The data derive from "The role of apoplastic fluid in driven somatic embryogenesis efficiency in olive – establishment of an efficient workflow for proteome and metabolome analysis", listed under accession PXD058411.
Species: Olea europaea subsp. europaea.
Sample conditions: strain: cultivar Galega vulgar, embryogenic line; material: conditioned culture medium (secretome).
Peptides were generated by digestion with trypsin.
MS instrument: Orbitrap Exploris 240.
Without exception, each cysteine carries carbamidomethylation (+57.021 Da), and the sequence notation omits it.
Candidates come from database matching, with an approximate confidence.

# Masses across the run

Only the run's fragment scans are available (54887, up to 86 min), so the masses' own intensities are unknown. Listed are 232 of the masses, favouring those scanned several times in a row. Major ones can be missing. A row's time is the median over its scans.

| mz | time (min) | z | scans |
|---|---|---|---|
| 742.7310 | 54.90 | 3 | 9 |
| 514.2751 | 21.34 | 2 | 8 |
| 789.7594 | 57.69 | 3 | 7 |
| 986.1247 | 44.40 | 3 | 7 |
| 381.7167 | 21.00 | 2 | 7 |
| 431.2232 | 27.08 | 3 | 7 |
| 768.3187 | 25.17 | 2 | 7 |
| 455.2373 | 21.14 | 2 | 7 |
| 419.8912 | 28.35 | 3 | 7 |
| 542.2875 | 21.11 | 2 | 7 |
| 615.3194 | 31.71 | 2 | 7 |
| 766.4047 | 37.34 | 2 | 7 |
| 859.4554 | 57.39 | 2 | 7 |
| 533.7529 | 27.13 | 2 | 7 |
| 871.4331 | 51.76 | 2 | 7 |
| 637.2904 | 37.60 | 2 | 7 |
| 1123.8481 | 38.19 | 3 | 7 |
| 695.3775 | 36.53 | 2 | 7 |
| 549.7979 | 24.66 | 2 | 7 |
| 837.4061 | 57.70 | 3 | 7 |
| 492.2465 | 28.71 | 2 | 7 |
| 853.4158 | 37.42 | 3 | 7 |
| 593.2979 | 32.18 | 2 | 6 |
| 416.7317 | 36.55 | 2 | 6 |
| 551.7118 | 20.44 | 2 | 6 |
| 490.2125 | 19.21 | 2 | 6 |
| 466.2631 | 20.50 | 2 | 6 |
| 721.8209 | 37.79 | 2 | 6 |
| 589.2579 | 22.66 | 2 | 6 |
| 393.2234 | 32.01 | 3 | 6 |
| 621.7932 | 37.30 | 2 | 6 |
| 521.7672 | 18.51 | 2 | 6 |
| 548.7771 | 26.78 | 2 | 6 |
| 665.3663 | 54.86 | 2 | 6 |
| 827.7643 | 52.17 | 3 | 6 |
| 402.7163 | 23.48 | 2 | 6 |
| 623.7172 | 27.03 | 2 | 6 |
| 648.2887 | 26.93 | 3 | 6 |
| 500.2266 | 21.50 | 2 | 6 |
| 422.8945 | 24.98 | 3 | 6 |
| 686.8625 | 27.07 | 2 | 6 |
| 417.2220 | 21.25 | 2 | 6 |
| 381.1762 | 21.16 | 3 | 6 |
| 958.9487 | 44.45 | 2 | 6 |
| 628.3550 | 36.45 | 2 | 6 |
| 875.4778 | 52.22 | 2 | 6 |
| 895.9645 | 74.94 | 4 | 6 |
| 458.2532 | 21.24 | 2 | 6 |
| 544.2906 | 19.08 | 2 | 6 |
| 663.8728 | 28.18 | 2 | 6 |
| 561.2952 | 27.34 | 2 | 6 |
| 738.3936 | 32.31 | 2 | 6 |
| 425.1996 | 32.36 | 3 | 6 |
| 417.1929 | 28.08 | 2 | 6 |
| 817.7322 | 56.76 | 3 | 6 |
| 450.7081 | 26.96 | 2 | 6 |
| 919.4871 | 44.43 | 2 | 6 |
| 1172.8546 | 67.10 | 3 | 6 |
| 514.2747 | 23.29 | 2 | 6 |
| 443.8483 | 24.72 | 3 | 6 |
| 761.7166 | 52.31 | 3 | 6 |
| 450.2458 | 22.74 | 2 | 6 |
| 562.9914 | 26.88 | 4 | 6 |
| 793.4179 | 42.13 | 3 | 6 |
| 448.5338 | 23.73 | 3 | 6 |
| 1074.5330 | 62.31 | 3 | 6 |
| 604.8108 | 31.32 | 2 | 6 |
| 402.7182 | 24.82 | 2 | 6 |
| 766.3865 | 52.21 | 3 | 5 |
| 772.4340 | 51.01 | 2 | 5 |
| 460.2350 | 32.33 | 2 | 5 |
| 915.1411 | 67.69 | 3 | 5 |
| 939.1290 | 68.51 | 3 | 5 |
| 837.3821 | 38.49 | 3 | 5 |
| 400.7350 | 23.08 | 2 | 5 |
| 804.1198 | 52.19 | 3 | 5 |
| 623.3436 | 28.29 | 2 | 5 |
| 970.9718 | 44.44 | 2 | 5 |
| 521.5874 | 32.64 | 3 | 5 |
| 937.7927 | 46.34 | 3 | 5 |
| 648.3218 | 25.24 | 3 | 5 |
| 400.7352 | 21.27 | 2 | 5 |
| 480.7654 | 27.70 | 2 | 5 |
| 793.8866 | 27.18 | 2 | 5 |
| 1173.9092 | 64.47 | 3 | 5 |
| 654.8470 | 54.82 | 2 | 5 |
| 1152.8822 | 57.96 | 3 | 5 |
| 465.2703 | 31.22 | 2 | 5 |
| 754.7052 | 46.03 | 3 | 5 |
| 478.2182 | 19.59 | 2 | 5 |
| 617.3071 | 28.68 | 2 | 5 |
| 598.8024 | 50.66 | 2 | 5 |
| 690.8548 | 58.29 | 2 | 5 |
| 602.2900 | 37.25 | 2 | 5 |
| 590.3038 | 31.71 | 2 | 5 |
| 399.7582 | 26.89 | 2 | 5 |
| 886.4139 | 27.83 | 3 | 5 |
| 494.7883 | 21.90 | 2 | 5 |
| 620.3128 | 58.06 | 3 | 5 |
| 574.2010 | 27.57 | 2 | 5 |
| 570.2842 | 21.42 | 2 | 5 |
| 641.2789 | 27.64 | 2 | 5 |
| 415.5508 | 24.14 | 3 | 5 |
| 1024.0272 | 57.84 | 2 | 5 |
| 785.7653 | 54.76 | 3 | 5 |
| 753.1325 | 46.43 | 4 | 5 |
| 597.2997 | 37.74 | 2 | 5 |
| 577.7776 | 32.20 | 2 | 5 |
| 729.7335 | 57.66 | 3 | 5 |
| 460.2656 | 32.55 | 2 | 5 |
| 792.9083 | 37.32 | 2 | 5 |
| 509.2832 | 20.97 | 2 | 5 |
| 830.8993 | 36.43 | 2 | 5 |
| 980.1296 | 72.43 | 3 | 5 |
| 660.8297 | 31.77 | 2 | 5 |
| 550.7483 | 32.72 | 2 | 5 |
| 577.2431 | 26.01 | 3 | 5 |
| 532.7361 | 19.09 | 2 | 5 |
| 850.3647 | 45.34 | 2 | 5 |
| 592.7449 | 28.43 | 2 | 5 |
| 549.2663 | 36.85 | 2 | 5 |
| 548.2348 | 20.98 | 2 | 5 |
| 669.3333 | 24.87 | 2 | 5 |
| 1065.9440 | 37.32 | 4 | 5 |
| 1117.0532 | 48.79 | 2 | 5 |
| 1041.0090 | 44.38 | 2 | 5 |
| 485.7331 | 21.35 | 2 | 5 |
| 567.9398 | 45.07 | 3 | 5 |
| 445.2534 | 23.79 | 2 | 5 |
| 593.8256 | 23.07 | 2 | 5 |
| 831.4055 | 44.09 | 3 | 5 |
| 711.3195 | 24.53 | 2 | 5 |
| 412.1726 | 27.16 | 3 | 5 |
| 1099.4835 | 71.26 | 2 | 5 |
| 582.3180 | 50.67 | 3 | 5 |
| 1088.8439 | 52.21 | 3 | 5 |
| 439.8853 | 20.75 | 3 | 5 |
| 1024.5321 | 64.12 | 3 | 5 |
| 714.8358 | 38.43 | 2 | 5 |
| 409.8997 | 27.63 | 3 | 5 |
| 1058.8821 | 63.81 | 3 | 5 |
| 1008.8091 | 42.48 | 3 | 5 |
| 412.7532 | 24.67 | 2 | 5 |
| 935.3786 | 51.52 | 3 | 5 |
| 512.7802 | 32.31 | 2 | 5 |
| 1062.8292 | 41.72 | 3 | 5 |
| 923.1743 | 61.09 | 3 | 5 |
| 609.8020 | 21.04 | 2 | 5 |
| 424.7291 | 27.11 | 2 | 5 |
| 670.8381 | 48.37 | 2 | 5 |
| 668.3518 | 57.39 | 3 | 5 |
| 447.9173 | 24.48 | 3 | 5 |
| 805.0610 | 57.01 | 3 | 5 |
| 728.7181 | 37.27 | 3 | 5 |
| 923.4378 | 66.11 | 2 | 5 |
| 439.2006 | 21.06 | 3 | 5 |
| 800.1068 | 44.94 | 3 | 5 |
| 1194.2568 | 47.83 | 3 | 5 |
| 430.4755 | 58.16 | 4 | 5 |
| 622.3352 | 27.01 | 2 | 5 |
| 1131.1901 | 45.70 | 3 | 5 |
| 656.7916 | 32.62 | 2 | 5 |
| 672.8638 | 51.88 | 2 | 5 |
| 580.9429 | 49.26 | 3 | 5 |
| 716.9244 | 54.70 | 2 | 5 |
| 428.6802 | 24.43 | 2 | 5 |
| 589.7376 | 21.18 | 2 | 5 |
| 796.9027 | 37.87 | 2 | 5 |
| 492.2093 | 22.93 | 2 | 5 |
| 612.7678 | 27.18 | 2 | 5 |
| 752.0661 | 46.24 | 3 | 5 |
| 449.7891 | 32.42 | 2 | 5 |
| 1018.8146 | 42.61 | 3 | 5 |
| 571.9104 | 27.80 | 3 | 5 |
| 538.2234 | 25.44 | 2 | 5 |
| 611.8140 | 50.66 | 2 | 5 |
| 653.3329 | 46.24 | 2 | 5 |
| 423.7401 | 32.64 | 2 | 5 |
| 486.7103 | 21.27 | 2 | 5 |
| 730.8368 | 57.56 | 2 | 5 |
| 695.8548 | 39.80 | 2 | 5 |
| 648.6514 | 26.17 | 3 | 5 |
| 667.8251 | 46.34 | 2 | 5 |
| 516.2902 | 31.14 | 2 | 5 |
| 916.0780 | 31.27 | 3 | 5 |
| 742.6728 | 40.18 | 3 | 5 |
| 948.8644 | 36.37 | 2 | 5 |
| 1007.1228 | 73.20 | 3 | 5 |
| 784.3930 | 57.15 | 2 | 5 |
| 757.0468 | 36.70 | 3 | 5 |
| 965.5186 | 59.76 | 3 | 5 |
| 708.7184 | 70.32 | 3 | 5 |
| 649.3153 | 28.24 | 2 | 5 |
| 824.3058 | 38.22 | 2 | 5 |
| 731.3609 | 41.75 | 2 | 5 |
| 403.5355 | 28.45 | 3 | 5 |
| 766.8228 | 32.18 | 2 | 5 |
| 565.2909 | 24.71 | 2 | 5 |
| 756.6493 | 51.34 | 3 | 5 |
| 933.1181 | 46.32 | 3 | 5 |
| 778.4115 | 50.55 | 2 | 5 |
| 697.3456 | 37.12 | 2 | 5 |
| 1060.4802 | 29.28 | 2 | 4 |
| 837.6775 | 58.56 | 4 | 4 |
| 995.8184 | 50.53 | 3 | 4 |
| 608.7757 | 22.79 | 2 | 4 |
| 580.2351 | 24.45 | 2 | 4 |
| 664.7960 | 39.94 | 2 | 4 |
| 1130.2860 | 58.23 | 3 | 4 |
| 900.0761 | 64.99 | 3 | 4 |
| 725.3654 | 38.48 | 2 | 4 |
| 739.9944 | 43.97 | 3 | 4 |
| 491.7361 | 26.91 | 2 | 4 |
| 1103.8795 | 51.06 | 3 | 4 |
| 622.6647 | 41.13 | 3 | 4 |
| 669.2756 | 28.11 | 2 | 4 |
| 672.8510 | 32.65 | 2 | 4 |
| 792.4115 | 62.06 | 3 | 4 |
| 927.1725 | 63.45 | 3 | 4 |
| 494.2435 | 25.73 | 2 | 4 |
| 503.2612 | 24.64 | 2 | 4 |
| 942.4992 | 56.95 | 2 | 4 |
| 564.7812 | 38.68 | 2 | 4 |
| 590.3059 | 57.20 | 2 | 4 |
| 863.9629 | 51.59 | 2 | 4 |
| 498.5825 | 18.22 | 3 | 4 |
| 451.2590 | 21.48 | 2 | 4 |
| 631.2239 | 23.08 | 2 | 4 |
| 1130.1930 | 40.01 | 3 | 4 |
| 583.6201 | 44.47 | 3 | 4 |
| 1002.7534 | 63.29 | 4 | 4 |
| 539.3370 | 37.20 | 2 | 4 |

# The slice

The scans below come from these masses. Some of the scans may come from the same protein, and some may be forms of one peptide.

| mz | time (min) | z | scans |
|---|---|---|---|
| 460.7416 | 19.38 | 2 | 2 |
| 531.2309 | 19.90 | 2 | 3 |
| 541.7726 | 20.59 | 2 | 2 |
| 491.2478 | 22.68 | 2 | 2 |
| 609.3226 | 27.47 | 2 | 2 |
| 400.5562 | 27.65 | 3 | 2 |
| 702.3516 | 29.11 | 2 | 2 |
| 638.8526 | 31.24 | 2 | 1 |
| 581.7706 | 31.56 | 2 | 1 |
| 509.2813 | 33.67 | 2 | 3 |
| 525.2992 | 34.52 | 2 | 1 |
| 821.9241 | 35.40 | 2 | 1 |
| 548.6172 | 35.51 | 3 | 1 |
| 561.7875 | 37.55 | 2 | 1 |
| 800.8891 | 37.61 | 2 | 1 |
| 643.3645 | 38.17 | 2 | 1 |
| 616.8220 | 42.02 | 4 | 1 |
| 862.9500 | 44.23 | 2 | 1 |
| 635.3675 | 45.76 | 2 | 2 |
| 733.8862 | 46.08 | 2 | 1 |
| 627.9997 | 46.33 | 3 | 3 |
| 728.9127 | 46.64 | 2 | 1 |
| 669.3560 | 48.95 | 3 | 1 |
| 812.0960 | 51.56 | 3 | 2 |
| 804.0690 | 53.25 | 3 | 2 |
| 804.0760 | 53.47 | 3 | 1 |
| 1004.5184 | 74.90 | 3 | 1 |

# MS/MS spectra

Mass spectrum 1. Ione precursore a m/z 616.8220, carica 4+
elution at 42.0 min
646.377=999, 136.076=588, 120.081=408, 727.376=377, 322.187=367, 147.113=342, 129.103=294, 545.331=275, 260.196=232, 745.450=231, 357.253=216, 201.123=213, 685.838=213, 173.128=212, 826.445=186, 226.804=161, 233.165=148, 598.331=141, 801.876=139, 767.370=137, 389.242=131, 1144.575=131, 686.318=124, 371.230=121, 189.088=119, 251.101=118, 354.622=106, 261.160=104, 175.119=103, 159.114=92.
Peak identities: y(1)-H2O (129.103), imm(Y) (136.076), y(1) (147.113), internal VT-CO (173.128), internal VT (201.123), internal YS (251.101), y(2) (260.196), b(3) (322.187), y(3)-H2O (371.230), y(3) (389.242), y(5) (545.331), b(5) (598.331), y(6) (646.377), b(12) 2+ (685.838), b(6) (727.376), y(7) (745.450), b(13) 2+ (767.370), b(14)-H2O 2+ (801.876), b(7) (826.445)
Best match: LAHLYEVGEDKDYSVVTGVELK - almost certain

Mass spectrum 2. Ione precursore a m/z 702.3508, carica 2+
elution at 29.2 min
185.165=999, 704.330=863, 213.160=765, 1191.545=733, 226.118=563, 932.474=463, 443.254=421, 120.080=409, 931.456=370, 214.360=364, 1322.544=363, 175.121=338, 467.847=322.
Peak identities: y(1) (175.121), a(2) (185.165), b(2) (213.160), y(6) (704.330), y(8) (931.456), y(10) (1191.545)
Best match: LVEMNLSANQER - highly likely

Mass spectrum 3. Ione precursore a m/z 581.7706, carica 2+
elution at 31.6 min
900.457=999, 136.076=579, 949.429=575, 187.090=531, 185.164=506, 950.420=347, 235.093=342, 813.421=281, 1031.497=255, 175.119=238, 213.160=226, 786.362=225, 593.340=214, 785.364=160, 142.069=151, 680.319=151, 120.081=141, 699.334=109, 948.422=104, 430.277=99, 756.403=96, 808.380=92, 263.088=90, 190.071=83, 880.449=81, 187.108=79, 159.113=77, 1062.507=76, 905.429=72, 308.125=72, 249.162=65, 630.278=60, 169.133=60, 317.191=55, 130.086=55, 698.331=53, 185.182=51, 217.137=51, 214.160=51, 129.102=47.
Peak identities: imm(Y) (136.076), y(1) (175.119), a(2) (235.093), b(2) (263.088), internal SGY (308.125), y(3) (317.191), y(4) (430.277), y(5) (593.340), y(6) (756.403), y(7) (813.421), y(8) (900.457), y(9) (1031.497)
Best match: MMSGYYLAAR - almost certain

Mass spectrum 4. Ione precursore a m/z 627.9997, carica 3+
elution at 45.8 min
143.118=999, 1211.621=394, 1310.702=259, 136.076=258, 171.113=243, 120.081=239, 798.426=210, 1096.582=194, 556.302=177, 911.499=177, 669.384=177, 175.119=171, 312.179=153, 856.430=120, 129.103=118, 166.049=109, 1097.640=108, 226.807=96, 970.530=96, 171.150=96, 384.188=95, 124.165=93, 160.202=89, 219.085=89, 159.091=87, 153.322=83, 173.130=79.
Peak identities: a(2) (143.118), b(2) (171.113), y(1) (175.119), y(2) (312.179), y(4) (556.302), y(5) (669.384), y(6) (798.426), y(16) 2+ (856.430), y(7) (911.499), y(9) (1096.582), y(10) (1211.621), y(11) (1310.702)
Best match: AVGGSSLVDGQIELMLHR - almost certain

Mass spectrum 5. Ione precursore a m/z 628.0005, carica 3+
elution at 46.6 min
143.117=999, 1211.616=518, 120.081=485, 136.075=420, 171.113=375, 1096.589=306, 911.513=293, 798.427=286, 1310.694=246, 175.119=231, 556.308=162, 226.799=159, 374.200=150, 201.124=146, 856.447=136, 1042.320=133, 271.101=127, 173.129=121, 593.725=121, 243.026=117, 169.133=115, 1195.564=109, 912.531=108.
The same precursor as scan 4. Recurring here: that scan's y(1), y(4), y(6), y(7), y(9), y(10), y(11) and y(16) 2+.
Peak identities: a(2) (143.117), b(2) (171.113), internal SL-CO (173.129), y(1) (175.119), internal SL (201.124), y(4) (556.308), y(6) (798.427), y(16) 2+ (856.447), y(7) (911.513), y(9) (1096.589), y(10) (1211.616), y(11) (1310.694)
Best match: AVGGSSLVDGQIELMLHR - highly likely

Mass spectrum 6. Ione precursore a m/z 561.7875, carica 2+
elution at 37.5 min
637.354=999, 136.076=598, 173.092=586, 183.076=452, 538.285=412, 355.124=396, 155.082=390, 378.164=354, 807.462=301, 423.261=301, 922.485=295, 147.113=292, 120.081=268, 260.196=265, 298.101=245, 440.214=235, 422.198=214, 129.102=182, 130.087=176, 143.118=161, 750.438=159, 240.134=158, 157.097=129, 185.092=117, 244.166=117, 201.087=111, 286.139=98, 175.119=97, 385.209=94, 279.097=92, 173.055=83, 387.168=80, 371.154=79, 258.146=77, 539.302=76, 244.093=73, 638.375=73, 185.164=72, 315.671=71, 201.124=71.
Peak identities: y(1)-H2O (129.102), y(1)-NH3 (130.087), imm(Y) (136.076), y(1) (147.113), internal DG (173.055), a(2) (173.092), b(2)-H2O (183.076), b(2) (201.087), internal ADG (244.093), y(2) (260.196), internal DY (279.097), internal DGI (286.139), b(3)-H2O (298.101), b(4)-H2O (355.124), internal VDY (378.164), internal DGIV (385.209), y(3) (423.261), y(4) (538.285), y(5) (637.354), y(6) (750.438), y(7) (807.462), y(8) (922.485)
Best match: EADGIVDYLK - almost certain

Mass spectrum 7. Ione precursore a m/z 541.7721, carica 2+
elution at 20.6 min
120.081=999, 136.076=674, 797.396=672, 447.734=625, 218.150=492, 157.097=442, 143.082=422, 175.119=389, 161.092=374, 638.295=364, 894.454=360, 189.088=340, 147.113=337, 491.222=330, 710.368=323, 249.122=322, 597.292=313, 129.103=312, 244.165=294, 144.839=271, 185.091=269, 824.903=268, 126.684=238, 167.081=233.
Peak identities: y(1)-H2O (129.103), imm(Y) (136.076), y(1) (147.113), internal PS-CO (157.097), a(2) (161.092), internal PS-H2O (167.081), internal PS (185.091), b(2) (189.088), y(2) (218.150), y(8) 2+ (447.734), y(5) (597.292), y(6) (710.368), y(7) (797.396), y(8) (894.454)
Best match: STPSIYTDAK - almost certain

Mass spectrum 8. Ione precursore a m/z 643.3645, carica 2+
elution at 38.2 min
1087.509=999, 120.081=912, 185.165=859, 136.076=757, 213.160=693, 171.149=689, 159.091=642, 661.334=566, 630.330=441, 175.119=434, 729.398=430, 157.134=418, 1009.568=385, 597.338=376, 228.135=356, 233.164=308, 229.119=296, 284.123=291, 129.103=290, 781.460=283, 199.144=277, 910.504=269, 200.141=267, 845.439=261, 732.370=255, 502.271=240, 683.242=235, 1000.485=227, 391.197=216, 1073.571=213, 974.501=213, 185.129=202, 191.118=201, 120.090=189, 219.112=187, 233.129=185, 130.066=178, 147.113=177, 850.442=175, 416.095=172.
Peak identities: y(1) (175.119), a(2) (185.165), b(2) (213.160), y(5)-CH4SO (597.338), y(5) (661.334), y(6) (732.370), y(7)-CH4SO (781.460), y(8)-CH4SO (910.504), y(8) (974.501), y(9)-CH4SO (1009.568), y(9) (1073.571)
Best match: LVVELAPM[Oxidation]EIR - almost certain

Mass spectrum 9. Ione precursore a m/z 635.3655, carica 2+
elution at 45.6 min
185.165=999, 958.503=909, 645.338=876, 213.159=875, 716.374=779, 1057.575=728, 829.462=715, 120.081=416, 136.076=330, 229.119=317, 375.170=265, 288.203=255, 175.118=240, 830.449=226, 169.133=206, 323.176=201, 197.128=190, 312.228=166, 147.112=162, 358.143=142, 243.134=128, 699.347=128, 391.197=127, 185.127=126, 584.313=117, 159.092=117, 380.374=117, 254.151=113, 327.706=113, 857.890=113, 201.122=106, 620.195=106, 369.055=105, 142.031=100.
Against scan 8, the neutral mass is about 16.00 Da lighter. Recurring here: scan 8's b(2) and y(1). Moved by the same mass: scan 8's y(5) to 645.338, y(6) to 716.374, y(8) to 958.503, y(9) to 1057.575.
Peak identities: y(1) (175.118), internal LA (185.127), a(2) (185.165), internal VE-CO (201.122), b(2) (213.159), internal VE (229.119), internal EL (243.134), y(2) (288.203), b(3) (312.228), y(5) 2+ (323.176), internal PME (358.143), y(5) (645.338), y(6)-NH3 (699.347), y(6) (716.374), y(7) (829.462), y(8) (958.503), y(9) (1057.575)
Best match: LVVELAPMEIR - almost certain

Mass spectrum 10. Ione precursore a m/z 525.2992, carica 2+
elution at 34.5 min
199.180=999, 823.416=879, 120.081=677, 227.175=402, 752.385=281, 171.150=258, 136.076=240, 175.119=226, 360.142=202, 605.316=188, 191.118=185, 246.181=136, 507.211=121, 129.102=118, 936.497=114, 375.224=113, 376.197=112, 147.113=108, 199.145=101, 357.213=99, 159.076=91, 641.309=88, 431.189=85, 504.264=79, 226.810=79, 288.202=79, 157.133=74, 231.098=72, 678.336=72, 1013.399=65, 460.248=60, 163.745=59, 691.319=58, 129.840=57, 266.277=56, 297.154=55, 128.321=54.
Peak identities: imm(F) (120.081), y(1)-H2O (129.102), y(1) (147.113), a(2) (199.180), b(2) (227.175), internal TE (231.098), y(2) (246.181), y(3)-H2O (357.213), internal TEE (360.142), y(3) (375.224), y(8)-NH3 2+ (460.248), y(4) (504.264), internal FTEE (507.211), y(5) (605.316), y(6) (752.385), y(7) (823.416), y(8) (936.497)
Best match: LLAFTEEVK - almost certain

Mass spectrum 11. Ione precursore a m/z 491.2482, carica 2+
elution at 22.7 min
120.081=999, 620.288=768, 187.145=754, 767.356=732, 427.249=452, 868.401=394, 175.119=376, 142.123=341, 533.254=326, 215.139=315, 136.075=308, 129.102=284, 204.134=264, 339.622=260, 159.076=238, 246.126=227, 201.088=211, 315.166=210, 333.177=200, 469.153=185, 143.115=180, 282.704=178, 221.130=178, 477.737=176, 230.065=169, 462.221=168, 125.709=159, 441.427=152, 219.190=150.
Peak identities: imm(F) (120.081), y(1)-H2O (129.102), internal SA (159.076), a(2) (187.145), internal AE (201.088), y(2) (204.134), b(2) (215.139), y(3)-H2O (315.166), y(3) (333.177), y(4) (462.221), y(5) (533.254), y(6) (620.288), y(7) (767.356), y(8) (868.401)
Best match: LTFSAEEGK - almost certain

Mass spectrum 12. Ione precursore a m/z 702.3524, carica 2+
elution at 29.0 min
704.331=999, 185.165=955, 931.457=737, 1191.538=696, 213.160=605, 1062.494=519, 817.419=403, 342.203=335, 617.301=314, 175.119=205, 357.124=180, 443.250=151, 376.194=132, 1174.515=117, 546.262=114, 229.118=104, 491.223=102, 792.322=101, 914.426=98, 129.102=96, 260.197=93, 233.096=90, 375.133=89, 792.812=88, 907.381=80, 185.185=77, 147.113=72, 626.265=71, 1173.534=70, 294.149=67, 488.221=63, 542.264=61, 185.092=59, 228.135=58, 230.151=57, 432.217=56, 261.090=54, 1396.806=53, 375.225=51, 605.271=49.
Same precursor as scan 2 and at about the same time. The peaks in common include scan 2's b(2), y(1), y(6), y(8) and y(10).
Peak identities: y(1) (175.119), a(2) (185.165), b(2) (213.160), internal NL (228.135), internal VE (229.118), internal EM-CO (233.096), internal EM (261.090), b(3) (342.203), internal EMN-H2O (357.124), internal EMN (375.133), y(3) (432.217), y(4) (546.262), y(5) (617.301), y(6) (704.331), y(7) (817.419), y(8)-NH3 (914.426), y(8) (931.457), y(9) (1062.494), y(10)-H2O (1173.534), y(10)-NH3 (1174.515), y(10) (1191.538)
Best match: LVEMNLSANQER - almost certain

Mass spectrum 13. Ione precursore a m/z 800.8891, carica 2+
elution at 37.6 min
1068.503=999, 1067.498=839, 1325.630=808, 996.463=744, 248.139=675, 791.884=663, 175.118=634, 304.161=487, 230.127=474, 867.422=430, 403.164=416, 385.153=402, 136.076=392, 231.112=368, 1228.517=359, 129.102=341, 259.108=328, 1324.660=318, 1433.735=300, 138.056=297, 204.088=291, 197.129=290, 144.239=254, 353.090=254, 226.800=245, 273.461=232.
Peak identities: imm(Y) (136.076), y(1) (175.118), a(2) (248.139), b(2)-NH3 (259.108), y(2) (304.161), b(4)-NH3 (403.164), y(7) (867.422), y(8) (996.463), y(9) (1067.498), b(10) (1068.503)
Best match: QFGSLAEYTAVEER isolated at M+1 - almost certain

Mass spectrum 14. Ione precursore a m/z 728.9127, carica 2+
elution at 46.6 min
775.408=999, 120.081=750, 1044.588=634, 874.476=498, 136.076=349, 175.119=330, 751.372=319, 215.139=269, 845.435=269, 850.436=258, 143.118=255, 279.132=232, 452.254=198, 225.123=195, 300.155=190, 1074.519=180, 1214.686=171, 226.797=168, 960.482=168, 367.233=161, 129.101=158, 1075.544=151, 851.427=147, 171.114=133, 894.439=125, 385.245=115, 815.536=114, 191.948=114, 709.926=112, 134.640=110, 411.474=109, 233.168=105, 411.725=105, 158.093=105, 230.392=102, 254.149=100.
Peak identities: imm(Y) (136.076), internal LG-CO (143.118), y(1)-NH3 (158.093), internal LG (171.114), y(1) (175.119), a(2) (215.139), b(2)-H2O (225.123), internal PVG (254.149), b(3) (300.155), internal GIVP (367.233), b(5)-H2O (452.254), y(7) (775.408), y(8) (874.476), y(10) (1044.588), y(12) (1214.686)
Best match: ELGIGIVPYSPVGR - highly likely

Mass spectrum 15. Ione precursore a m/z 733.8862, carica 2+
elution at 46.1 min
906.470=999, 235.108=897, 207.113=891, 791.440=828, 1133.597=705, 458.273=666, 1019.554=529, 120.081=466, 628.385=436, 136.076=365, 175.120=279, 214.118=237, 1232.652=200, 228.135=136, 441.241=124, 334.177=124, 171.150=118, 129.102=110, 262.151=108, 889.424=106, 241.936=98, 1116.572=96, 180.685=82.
Peak identities: imm(F) (120.081), imm(Y) (136.076), y(1) (175.120), a(2) (207.113), internal VN (214.118), internal NL (228.135), b(2) (235.108), y(2) (262.151), b(3) (334.177), y(4) (458.273), y(6) (628.385), y(7) (791.440), y(8) (906.470), y(9) (1019.554), y(10)-NH3 (1116.572), y(10) (1133.597)
Best match: SFVNLDYGLPVSR - almost certain

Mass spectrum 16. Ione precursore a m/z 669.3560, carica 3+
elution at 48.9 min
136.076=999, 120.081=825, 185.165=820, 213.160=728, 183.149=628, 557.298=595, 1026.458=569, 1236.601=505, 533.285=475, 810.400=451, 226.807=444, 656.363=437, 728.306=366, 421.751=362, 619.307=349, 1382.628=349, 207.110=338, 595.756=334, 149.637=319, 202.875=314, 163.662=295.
Peak identities: imm(Y) (136.076), a(2) (185.165), b(2) (213.160), y(4) (533.285), b(5) (557.298), b(6) (656.363), y(6) (810.400), y(8) (1026.458), y(10) (1236.601)
Best match: VIESQVLPLSENYMNLR isolated at M+1 - highly likely

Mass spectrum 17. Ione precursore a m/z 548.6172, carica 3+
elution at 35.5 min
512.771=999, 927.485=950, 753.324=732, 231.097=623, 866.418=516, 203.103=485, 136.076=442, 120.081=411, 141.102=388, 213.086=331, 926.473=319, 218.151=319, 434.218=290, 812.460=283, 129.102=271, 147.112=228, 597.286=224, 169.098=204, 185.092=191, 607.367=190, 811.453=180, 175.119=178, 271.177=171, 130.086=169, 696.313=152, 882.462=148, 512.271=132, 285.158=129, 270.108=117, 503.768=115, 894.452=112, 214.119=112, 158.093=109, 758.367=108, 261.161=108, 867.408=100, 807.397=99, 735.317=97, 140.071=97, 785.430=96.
Peak identities: y(1)-H2O (129.102), y(1)-NH3 (130.086), imm(Y) (136.076), y(1) (147.112), b(2) (214.119), y(2) (218.151), b(3) (285.158), y(4) (434.218), y(5) (597.286), y(8) (894.452)
Best match: VNALYSTPSIYTDAK isolated at M+1 - almost certain

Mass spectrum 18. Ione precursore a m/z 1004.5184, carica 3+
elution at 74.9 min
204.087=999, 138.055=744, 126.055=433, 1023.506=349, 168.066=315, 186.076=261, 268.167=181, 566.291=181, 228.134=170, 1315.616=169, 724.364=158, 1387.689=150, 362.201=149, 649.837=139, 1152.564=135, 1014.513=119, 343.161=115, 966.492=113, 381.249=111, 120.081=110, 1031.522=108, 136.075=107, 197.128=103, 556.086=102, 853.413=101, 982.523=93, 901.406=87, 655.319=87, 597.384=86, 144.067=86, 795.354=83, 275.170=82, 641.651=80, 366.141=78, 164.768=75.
Peak identities: imm(F) (120.081), imm(Y) (136.075), b(2) (228.134), internal PVA (268.167), y(3) (275.170), b(3) (343.161), y(4) (362.201), internal LPVA (381.249), y(6) (566.291), y(8) (724.364), y(9) (853.413), b(9)-NH3 (901.406), y(10) (966.492), y(20)-NH3 2+ (982.523), y(11) (1023.506), b(10) (1031.522), y(12) (1152.564), y(13) (1315.616)
Best match: NLDFAQAASLPVAILTAYEGLESAGFSAGK - highly likely

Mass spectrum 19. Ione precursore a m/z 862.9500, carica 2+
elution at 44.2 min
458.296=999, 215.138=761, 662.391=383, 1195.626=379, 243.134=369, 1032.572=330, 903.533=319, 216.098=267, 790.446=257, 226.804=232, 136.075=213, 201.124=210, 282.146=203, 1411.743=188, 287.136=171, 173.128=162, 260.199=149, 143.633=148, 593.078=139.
Peak identities: imm(Y) (136.075), a(2) (215.138), internal SQ (216.098), b(2) (243.134), y(2) (260.199), internal ASQ (287.136), y(4) (458.296), y(6) (662.391), y(7) (790.446), y(8) (903.533), y(9) (1032.572), y(10) (1195.626)
Best match: ELASQYEIQGFPTIK isolated at M+1 - almost certain

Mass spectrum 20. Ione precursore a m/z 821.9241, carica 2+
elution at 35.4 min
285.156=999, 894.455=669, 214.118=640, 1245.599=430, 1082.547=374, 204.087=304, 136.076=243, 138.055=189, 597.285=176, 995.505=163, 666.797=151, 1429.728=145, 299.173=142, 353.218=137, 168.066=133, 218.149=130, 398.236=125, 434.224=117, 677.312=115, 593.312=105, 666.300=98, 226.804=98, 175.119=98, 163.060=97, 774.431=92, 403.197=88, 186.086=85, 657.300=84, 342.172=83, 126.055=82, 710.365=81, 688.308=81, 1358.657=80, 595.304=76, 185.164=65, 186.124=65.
Compared with scan 7, this peptide measures about 560.30 Da heavier. The peaks in common include scan 7's y(2), y(5), y(6) and y(8).
Peak identities: imm(Y) (136.076), internal NA (186.086), a(2) (186.124), b(2) (214.118), y(2) (218.149), b(3) (285.156), internal NAL (299.173), b(4) (398.236), y(4) (434.224), y(5) (597.285), internal PSIYTD (677.312), y(6) (710.365), y(8) (894.455), y(9) (995.505), y(10) (1082.547), y(11) (1245.599), y(13) (1429.728)
Best match: VNALYSTPSIYTDAK - almost certain

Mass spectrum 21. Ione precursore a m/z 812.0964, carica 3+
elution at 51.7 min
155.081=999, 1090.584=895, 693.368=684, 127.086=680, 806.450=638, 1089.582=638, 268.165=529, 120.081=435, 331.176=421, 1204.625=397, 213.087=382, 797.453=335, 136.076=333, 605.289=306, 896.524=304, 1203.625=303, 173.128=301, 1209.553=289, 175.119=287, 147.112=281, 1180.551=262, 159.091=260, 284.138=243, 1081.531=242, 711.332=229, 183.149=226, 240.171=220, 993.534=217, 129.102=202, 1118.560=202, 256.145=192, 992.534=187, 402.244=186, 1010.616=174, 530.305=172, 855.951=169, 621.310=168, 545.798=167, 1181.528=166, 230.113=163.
Peak identities: a(2) (127.086), imm(Y) (136.076), b(2) (155.081), imm(W) (159.091), y(1) (175.119), a(3) (240.171), internal PW-CO (256.145), b(3) (268.165), internal PW (284.138), y(3) (402.244), y(4) (530.305), y(5) (693.368), y(6) (806.450), y(7) (992.534), y(7) 13C (993.534), y(8) (1089.582), y(8) 13C (1090.584), y(9) (1203.625), y(9) 13C (1204.625)
Best match: GPIIDEVHQQINPWIYQINR isolated at M+1 - about even; or GPIIDEVHQQ[Deamidated]INPWIYQINR - less likely; or GPIIDEVHQ[Deamidated]QINPWIYQINR - less likely

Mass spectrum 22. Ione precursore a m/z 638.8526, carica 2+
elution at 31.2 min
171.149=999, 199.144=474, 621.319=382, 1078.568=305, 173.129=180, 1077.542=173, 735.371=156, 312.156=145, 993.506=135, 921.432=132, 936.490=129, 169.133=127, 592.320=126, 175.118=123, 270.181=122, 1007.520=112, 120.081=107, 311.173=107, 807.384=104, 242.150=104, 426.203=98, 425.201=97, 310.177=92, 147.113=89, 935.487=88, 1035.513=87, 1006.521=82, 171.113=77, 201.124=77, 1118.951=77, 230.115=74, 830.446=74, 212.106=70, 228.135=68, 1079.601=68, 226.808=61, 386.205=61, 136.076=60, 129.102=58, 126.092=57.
Peak identities: y(1)-H2O (129.102), imm(Y) (136.076), y(1) (147.113), internal VA (171.113), a(2) (171.149), internal SI-CO (173.129), b(2) (199.144), internal SI (201.124), internal IN (228.135), internal AAS (230.115), internal VAA (242.150), b(3) (270.181), y(2) (310.177), internal NPV (311.173), internal PVD (312.156), internal ASIN (386.205), y(3) (425.201), y(5) (621.319), y(6) (735.371), y(7)-H2O (830.446), y(8) (935.487), y(8) 13C (936.490), y(9) (1006.521), y(9) 13C (1007.520), y(10) (1077.542)
Best match: VVAASINPVDYK isolated at M+1 - almost certain

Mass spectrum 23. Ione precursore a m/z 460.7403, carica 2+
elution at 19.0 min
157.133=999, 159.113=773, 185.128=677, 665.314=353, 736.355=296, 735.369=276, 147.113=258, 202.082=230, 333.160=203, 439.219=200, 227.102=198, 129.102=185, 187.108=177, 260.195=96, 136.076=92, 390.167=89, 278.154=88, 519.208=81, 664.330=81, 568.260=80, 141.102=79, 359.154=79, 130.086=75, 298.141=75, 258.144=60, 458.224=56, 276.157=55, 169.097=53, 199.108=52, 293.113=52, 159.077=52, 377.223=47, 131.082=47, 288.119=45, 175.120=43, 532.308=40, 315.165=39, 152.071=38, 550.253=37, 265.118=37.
Peak identities: y(1)-H2O (129.102), y(1)-NH3 (130.086), imm(Y) (136.076), internal AP-CO (141.102), y(1) (147.113), a(2) (157.133), internal AP (169.097), b(2) (185.128), internal PE-CO (199.108), internal PE (227.102), y(2)-H2O (258.144), internal EY-CO (265.118), y(2) (276.157), internal EY (293.113), internal APE (298.141), y(5) 2+ (333.160), internal PEY (390.167), y(3) (439.219), internal PEYE (519.208), y(4)-H2O (550.253), y(4) (568.260), y(5) (665.314), y(6) (736.355)
Best match: ALAPEYEK - almost certain

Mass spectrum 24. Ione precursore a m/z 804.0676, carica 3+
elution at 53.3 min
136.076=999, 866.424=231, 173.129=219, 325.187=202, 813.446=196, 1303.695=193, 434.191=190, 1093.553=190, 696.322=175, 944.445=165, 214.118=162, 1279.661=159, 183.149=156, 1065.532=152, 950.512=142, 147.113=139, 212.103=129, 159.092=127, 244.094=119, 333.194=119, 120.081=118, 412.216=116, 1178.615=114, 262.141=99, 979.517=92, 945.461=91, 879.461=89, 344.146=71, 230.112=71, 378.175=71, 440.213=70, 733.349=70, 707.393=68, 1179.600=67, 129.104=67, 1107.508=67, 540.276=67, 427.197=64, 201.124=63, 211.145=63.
Peak identities: y(1)-H2O (129.104), imm(Y) (136.076), y(1) (147.113), internal PI-CO (183.149), internal PI (211.145), b(2) (214.118), internal NE (244.094), y(2) (262.141), internal PIN (325.187), y(4) (434.191), b(4) (440.213), y(6) (696.322), y(8) (866.424), b(9) (944.445), y(9) (979.517), y(10) (1093.553), b(10) (1107.508), y(12) (1303.695)
Best match: VNEPVAGNYYPINLGIYVGDDK - almost certain

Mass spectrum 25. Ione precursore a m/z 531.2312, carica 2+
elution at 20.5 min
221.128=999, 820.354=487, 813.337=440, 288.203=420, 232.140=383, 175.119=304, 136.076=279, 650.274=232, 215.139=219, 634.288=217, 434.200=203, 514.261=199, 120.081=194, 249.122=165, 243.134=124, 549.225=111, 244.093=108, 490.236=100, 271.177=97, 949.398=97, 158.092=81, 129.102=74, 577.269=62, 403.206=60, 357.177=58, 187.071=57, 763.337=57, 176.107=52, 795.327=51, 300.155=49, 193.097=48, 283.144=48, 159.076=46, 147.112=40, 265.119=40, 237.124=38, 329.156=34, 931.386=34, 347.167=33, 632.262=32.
Peak identities: imm(F) (120.081), imm(Y) (136.076), y(1)-NH3 (158.092), y(1) (175.119), a(2) (221.128), y(2) (232.140), internal YT-CO (237.124), b(2) (249.122), internal YT (265.119), y(3)-H2O (329.156), y(3) (347.167), y(4) (434.200), y(5) (549.225), y(6)-H2O (632.262), y(6) (650.274), y(7)-H2O (795.327), y(7) (813.337)
Best match: TFYTDSN[Deamidated]GR - almost certain

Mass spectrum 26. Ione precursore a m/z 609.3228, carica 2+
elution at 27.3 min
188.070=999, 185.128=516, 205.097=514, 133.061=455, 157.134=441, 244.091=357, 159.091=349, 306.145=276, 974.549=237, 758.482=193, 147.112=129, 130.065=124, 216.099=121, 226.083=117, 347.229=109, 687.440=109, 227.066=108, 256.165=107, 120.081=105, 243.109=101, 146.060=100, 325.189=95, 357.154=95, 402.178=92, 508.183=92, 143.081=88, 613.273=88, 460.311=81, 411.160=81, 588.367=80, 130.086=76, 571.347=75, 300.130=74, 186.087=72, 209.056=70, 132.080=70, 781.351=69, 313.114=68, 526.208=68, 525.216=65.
Peak identities: y(1)-NH3 (130.086), y(1) (147.112), a(2) (216.099), b(2)-H2O (226.083), b(2)-NH3 (227.066), b(2) (244.091), b(3)-H2O (313.114), y(3) (347.229), y(4) (460.311), y(5)-NH3 (571.347), y(5) (588.367), y(6) (687.440), y(7) (758.482), y(9) (974.549)
Best match: DQSEAVQLTVK - almost certain

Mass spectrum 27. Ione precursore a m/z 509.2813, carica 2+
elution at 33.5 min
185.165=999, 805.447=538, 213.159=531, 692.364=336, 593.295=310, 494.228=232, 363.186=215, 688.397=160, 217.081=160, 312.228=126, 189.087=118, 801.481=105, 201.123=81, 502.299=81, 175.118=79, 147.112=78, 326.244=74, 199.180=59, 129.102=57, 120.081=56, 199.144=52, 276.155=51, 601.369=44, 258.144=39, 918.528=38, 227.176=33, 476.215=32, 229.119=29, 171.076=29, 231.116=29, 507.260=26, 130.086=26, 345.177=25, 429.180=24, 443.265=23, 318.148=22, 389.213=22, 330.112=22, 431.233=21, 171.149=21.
Peak identities: y(1) (175.118), a(2) (189.087), b(2) (217.081), y(3) (389.213), y(4) (502.299), y(5) (601.369), y(6) (688.397), y(7) (801.481)
Best match: SELSVLVDR - almost certain

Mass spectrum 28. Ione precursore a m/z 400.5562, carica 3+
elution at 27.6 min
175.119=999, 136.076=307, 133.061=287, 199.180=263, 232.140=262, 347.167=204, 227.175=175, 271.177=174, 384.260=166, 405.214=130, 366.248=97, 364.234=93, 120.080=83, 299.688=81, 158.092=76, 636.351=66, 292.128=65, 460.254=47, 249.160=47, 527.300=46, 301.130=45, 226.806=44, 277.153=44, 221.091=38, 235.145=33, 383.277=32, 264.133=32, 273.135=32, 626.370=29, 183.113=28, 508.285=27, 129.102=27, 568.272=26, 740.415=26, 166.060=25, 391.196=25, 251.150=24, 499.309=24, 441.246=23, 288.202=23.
Peak identities: imm(Y) (136.076), y(1)-NH3 (158.092), y(1) (175.119), a(2) (199.180), b(2) (227.175), y(2) (232.140), internal IH (251.150), internal HY-CO (273.135), internal HY (301.130), y(3) (347.167), b(3) (364.234), y(4) (460.254), b(4) (527.300), b(5) (626.370), b(6) (740.415)
Best match: LIHYVNIDGR - almost certain

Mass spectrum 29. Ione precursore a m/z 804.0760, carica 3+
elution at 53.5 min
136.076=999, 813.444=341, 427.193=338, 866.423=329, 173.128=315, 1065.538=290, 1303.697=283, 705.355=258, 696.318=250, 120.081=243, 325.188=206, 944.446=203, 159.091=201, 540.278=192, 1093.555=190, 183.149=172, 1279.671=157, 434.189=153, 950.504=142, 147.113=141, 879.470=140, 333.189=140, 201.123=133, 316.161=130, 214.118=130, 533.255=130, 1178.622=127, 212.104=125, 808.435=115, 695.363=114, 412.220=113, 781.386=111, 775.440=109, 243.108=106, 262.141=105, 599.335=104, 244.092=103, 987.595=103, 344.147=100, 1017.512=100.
Same precursor as scan 24 and at about the same time. Recurring here: scan 24's b(9), y(1), y(2), y(4), y(6), y(8), y(10) and y(12).
Peak identities: imm(Y) (136.076), y(1) (147.113), b(2) (214.118), internal AGN (243.108), y(2) (262.141), internal PIN (325.188), y(4) (434.189), y(5) (533.255), y(6) (696.318), b(8) (781.386), y(8) (866.423), b(9) (944.446), y(10) (1093.555), y(12) (1303.697)
Best match: VNEPVAGNYYPINLGIYVGDDK - highly likely

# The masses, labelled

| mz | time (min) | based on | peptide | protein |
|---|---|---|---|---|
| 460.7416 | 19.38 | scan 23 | ALAPEYEK | Protein disulfide-isomerase (A0A8S0UAB0) |
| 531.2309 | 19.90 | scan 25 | TFYTDSN[Deamidated]GR | Alpha-mannosidase (A0A8S0RG03) |
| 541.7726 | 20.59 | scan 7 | STPSIYTDAK | Alpha-mannosidase (A0A8S0RG03) |
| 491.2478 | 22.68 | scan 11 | LTFSAEEGK | Alpha-mannosidase (A0A8S0RG03) |
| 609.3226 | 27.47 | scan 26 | DQSEAVQLTVK | Alpha-mannosidase (A0A8S0RG03) |
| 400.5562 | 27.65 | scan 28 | LIHYVNIDGR | Alpha-mannosidase (A0A8S0RG03) |
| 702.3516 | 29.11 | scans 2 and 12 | LVEMNLSANQER | Alpha-mannosidase (A0A8S0RG03) |
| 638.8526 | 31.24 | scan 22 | VVAASINPVDYK isolated at M+1 | 2-methylene-furan-3-one reductase-like (A0A8S0TTW4) |
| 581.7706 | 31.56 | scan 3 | MMSGYYLAAR | Alpha-mannosidase (A0A8S0RG03) |
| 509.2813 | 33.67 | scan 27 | SELSVLVDR | Alpha-mannosidase (A0A8S0RG03) |
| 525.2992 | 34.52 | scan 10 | LLAFTEEVK | Alpha-mannosidase (A0A8S0RG03) |
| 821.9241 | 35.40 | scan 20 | VNALYSTPSIYTDAK | Alpha-mannosidase (A0A8S0RG03) |
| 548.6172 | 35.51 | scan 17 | VNALYSTPSIYTDAK isolated at M+1 | Alpha-mannosidase (A0A8S0RG03) |
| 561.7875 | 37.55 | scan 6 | EADGIVDYLK | Protein disulfide-isomerase (A0A8S0UAB0) |
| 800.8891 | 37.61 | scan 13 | QFGSLAEYTAVEER isolated at M+1 | 2-methylene-furan-3-one reductase-like (A0A8S0TTW4) |
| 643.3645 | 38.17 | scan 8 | LVVELAPM[Oxidation]EIR | Alpha-mannosidase (A0A8S0RG03) |
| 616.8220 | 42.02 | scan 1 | LAHLYEVGEDKDYSVVTGVELK | a variant or close relative of Alpha-mannosidase (A0A8S0RG03) |
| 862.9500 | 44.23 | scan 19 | ELASQYEIQGFPTIK isolated at M+1 | Protein disulfide-isomerase (A0A8S0UAB0) |
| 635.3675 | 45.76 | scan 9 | LVVELAPMEIR | Alpha-mannosidase (A0A8S0RG03) |
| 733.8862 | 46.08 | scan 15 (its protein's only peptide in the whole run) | SFVNLDYGLPVSR | Wall-associated receptor kinase-like 20 (A0A8S0UQN6) (rests on one peptide) |
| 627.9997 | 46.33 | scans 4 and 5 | AVGGSSLVDGQIELMLHR | Alpha-mannosidase (A0A8S0RG03) |
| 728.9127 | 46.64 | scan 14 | ELGIGIVPYSPVGR | NADP-dependent oxidoreductase domain-containing protein (A0A8S0VKD0) |
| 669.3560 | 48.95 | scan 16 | VIESQVLPLSENYMNLR isolated at M+1 | Alpha-mannosidase (A0A8S0RG03) |
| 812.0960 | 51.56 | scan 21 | GPIIDEVHQQINPWIYQINR isolated at M+1 (modification uncertain) | Alpha-mannosidase (A0A8S0RG03) |
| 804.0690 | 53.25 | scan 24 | VNEPVAGNYYPINLGIYVGDDK | Alpha-mannosidase (A0A8S0RG03) |
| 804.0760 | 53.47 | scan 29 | VNEPVAGNYYPINLGIYVGDDK | Alpha-mannosidase (A0A8S0RG03) |
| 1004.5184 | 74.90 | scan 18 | NLDFAQAASLPVAILTAYEGLESAGFSAGK | 2-methylene-furan-3-one reductase-like (A0A8S0TTW4) |

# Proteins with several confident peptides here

- Scans 1, 2, 3, 4, 5, 7, 8, 9, 10, 11, 12, 16, 17, 20, 21, 24, 25, 26, 27, 28 and 29: 16 peptides of Alpha-mannosidase (OLEA9_A112266, A0A8S0RG03) or of its close relatives.
- Scans 6, 19 and 23: 3 peptides of Protein disulfide-isomerase (OLEA9_A102803, A0A8S0UAB0). These scans cover residues 69-76, 102-116 and 133-142 of its 512 residues.
- Scans 13, 18 and 22: 3 peptides of 2-methylene-furan-3-one reductase-like (OLEA9_A107876, A0A8S0TTW4). These scans cover residues 43-54, 111-124 and 132-161 of its 320 residues.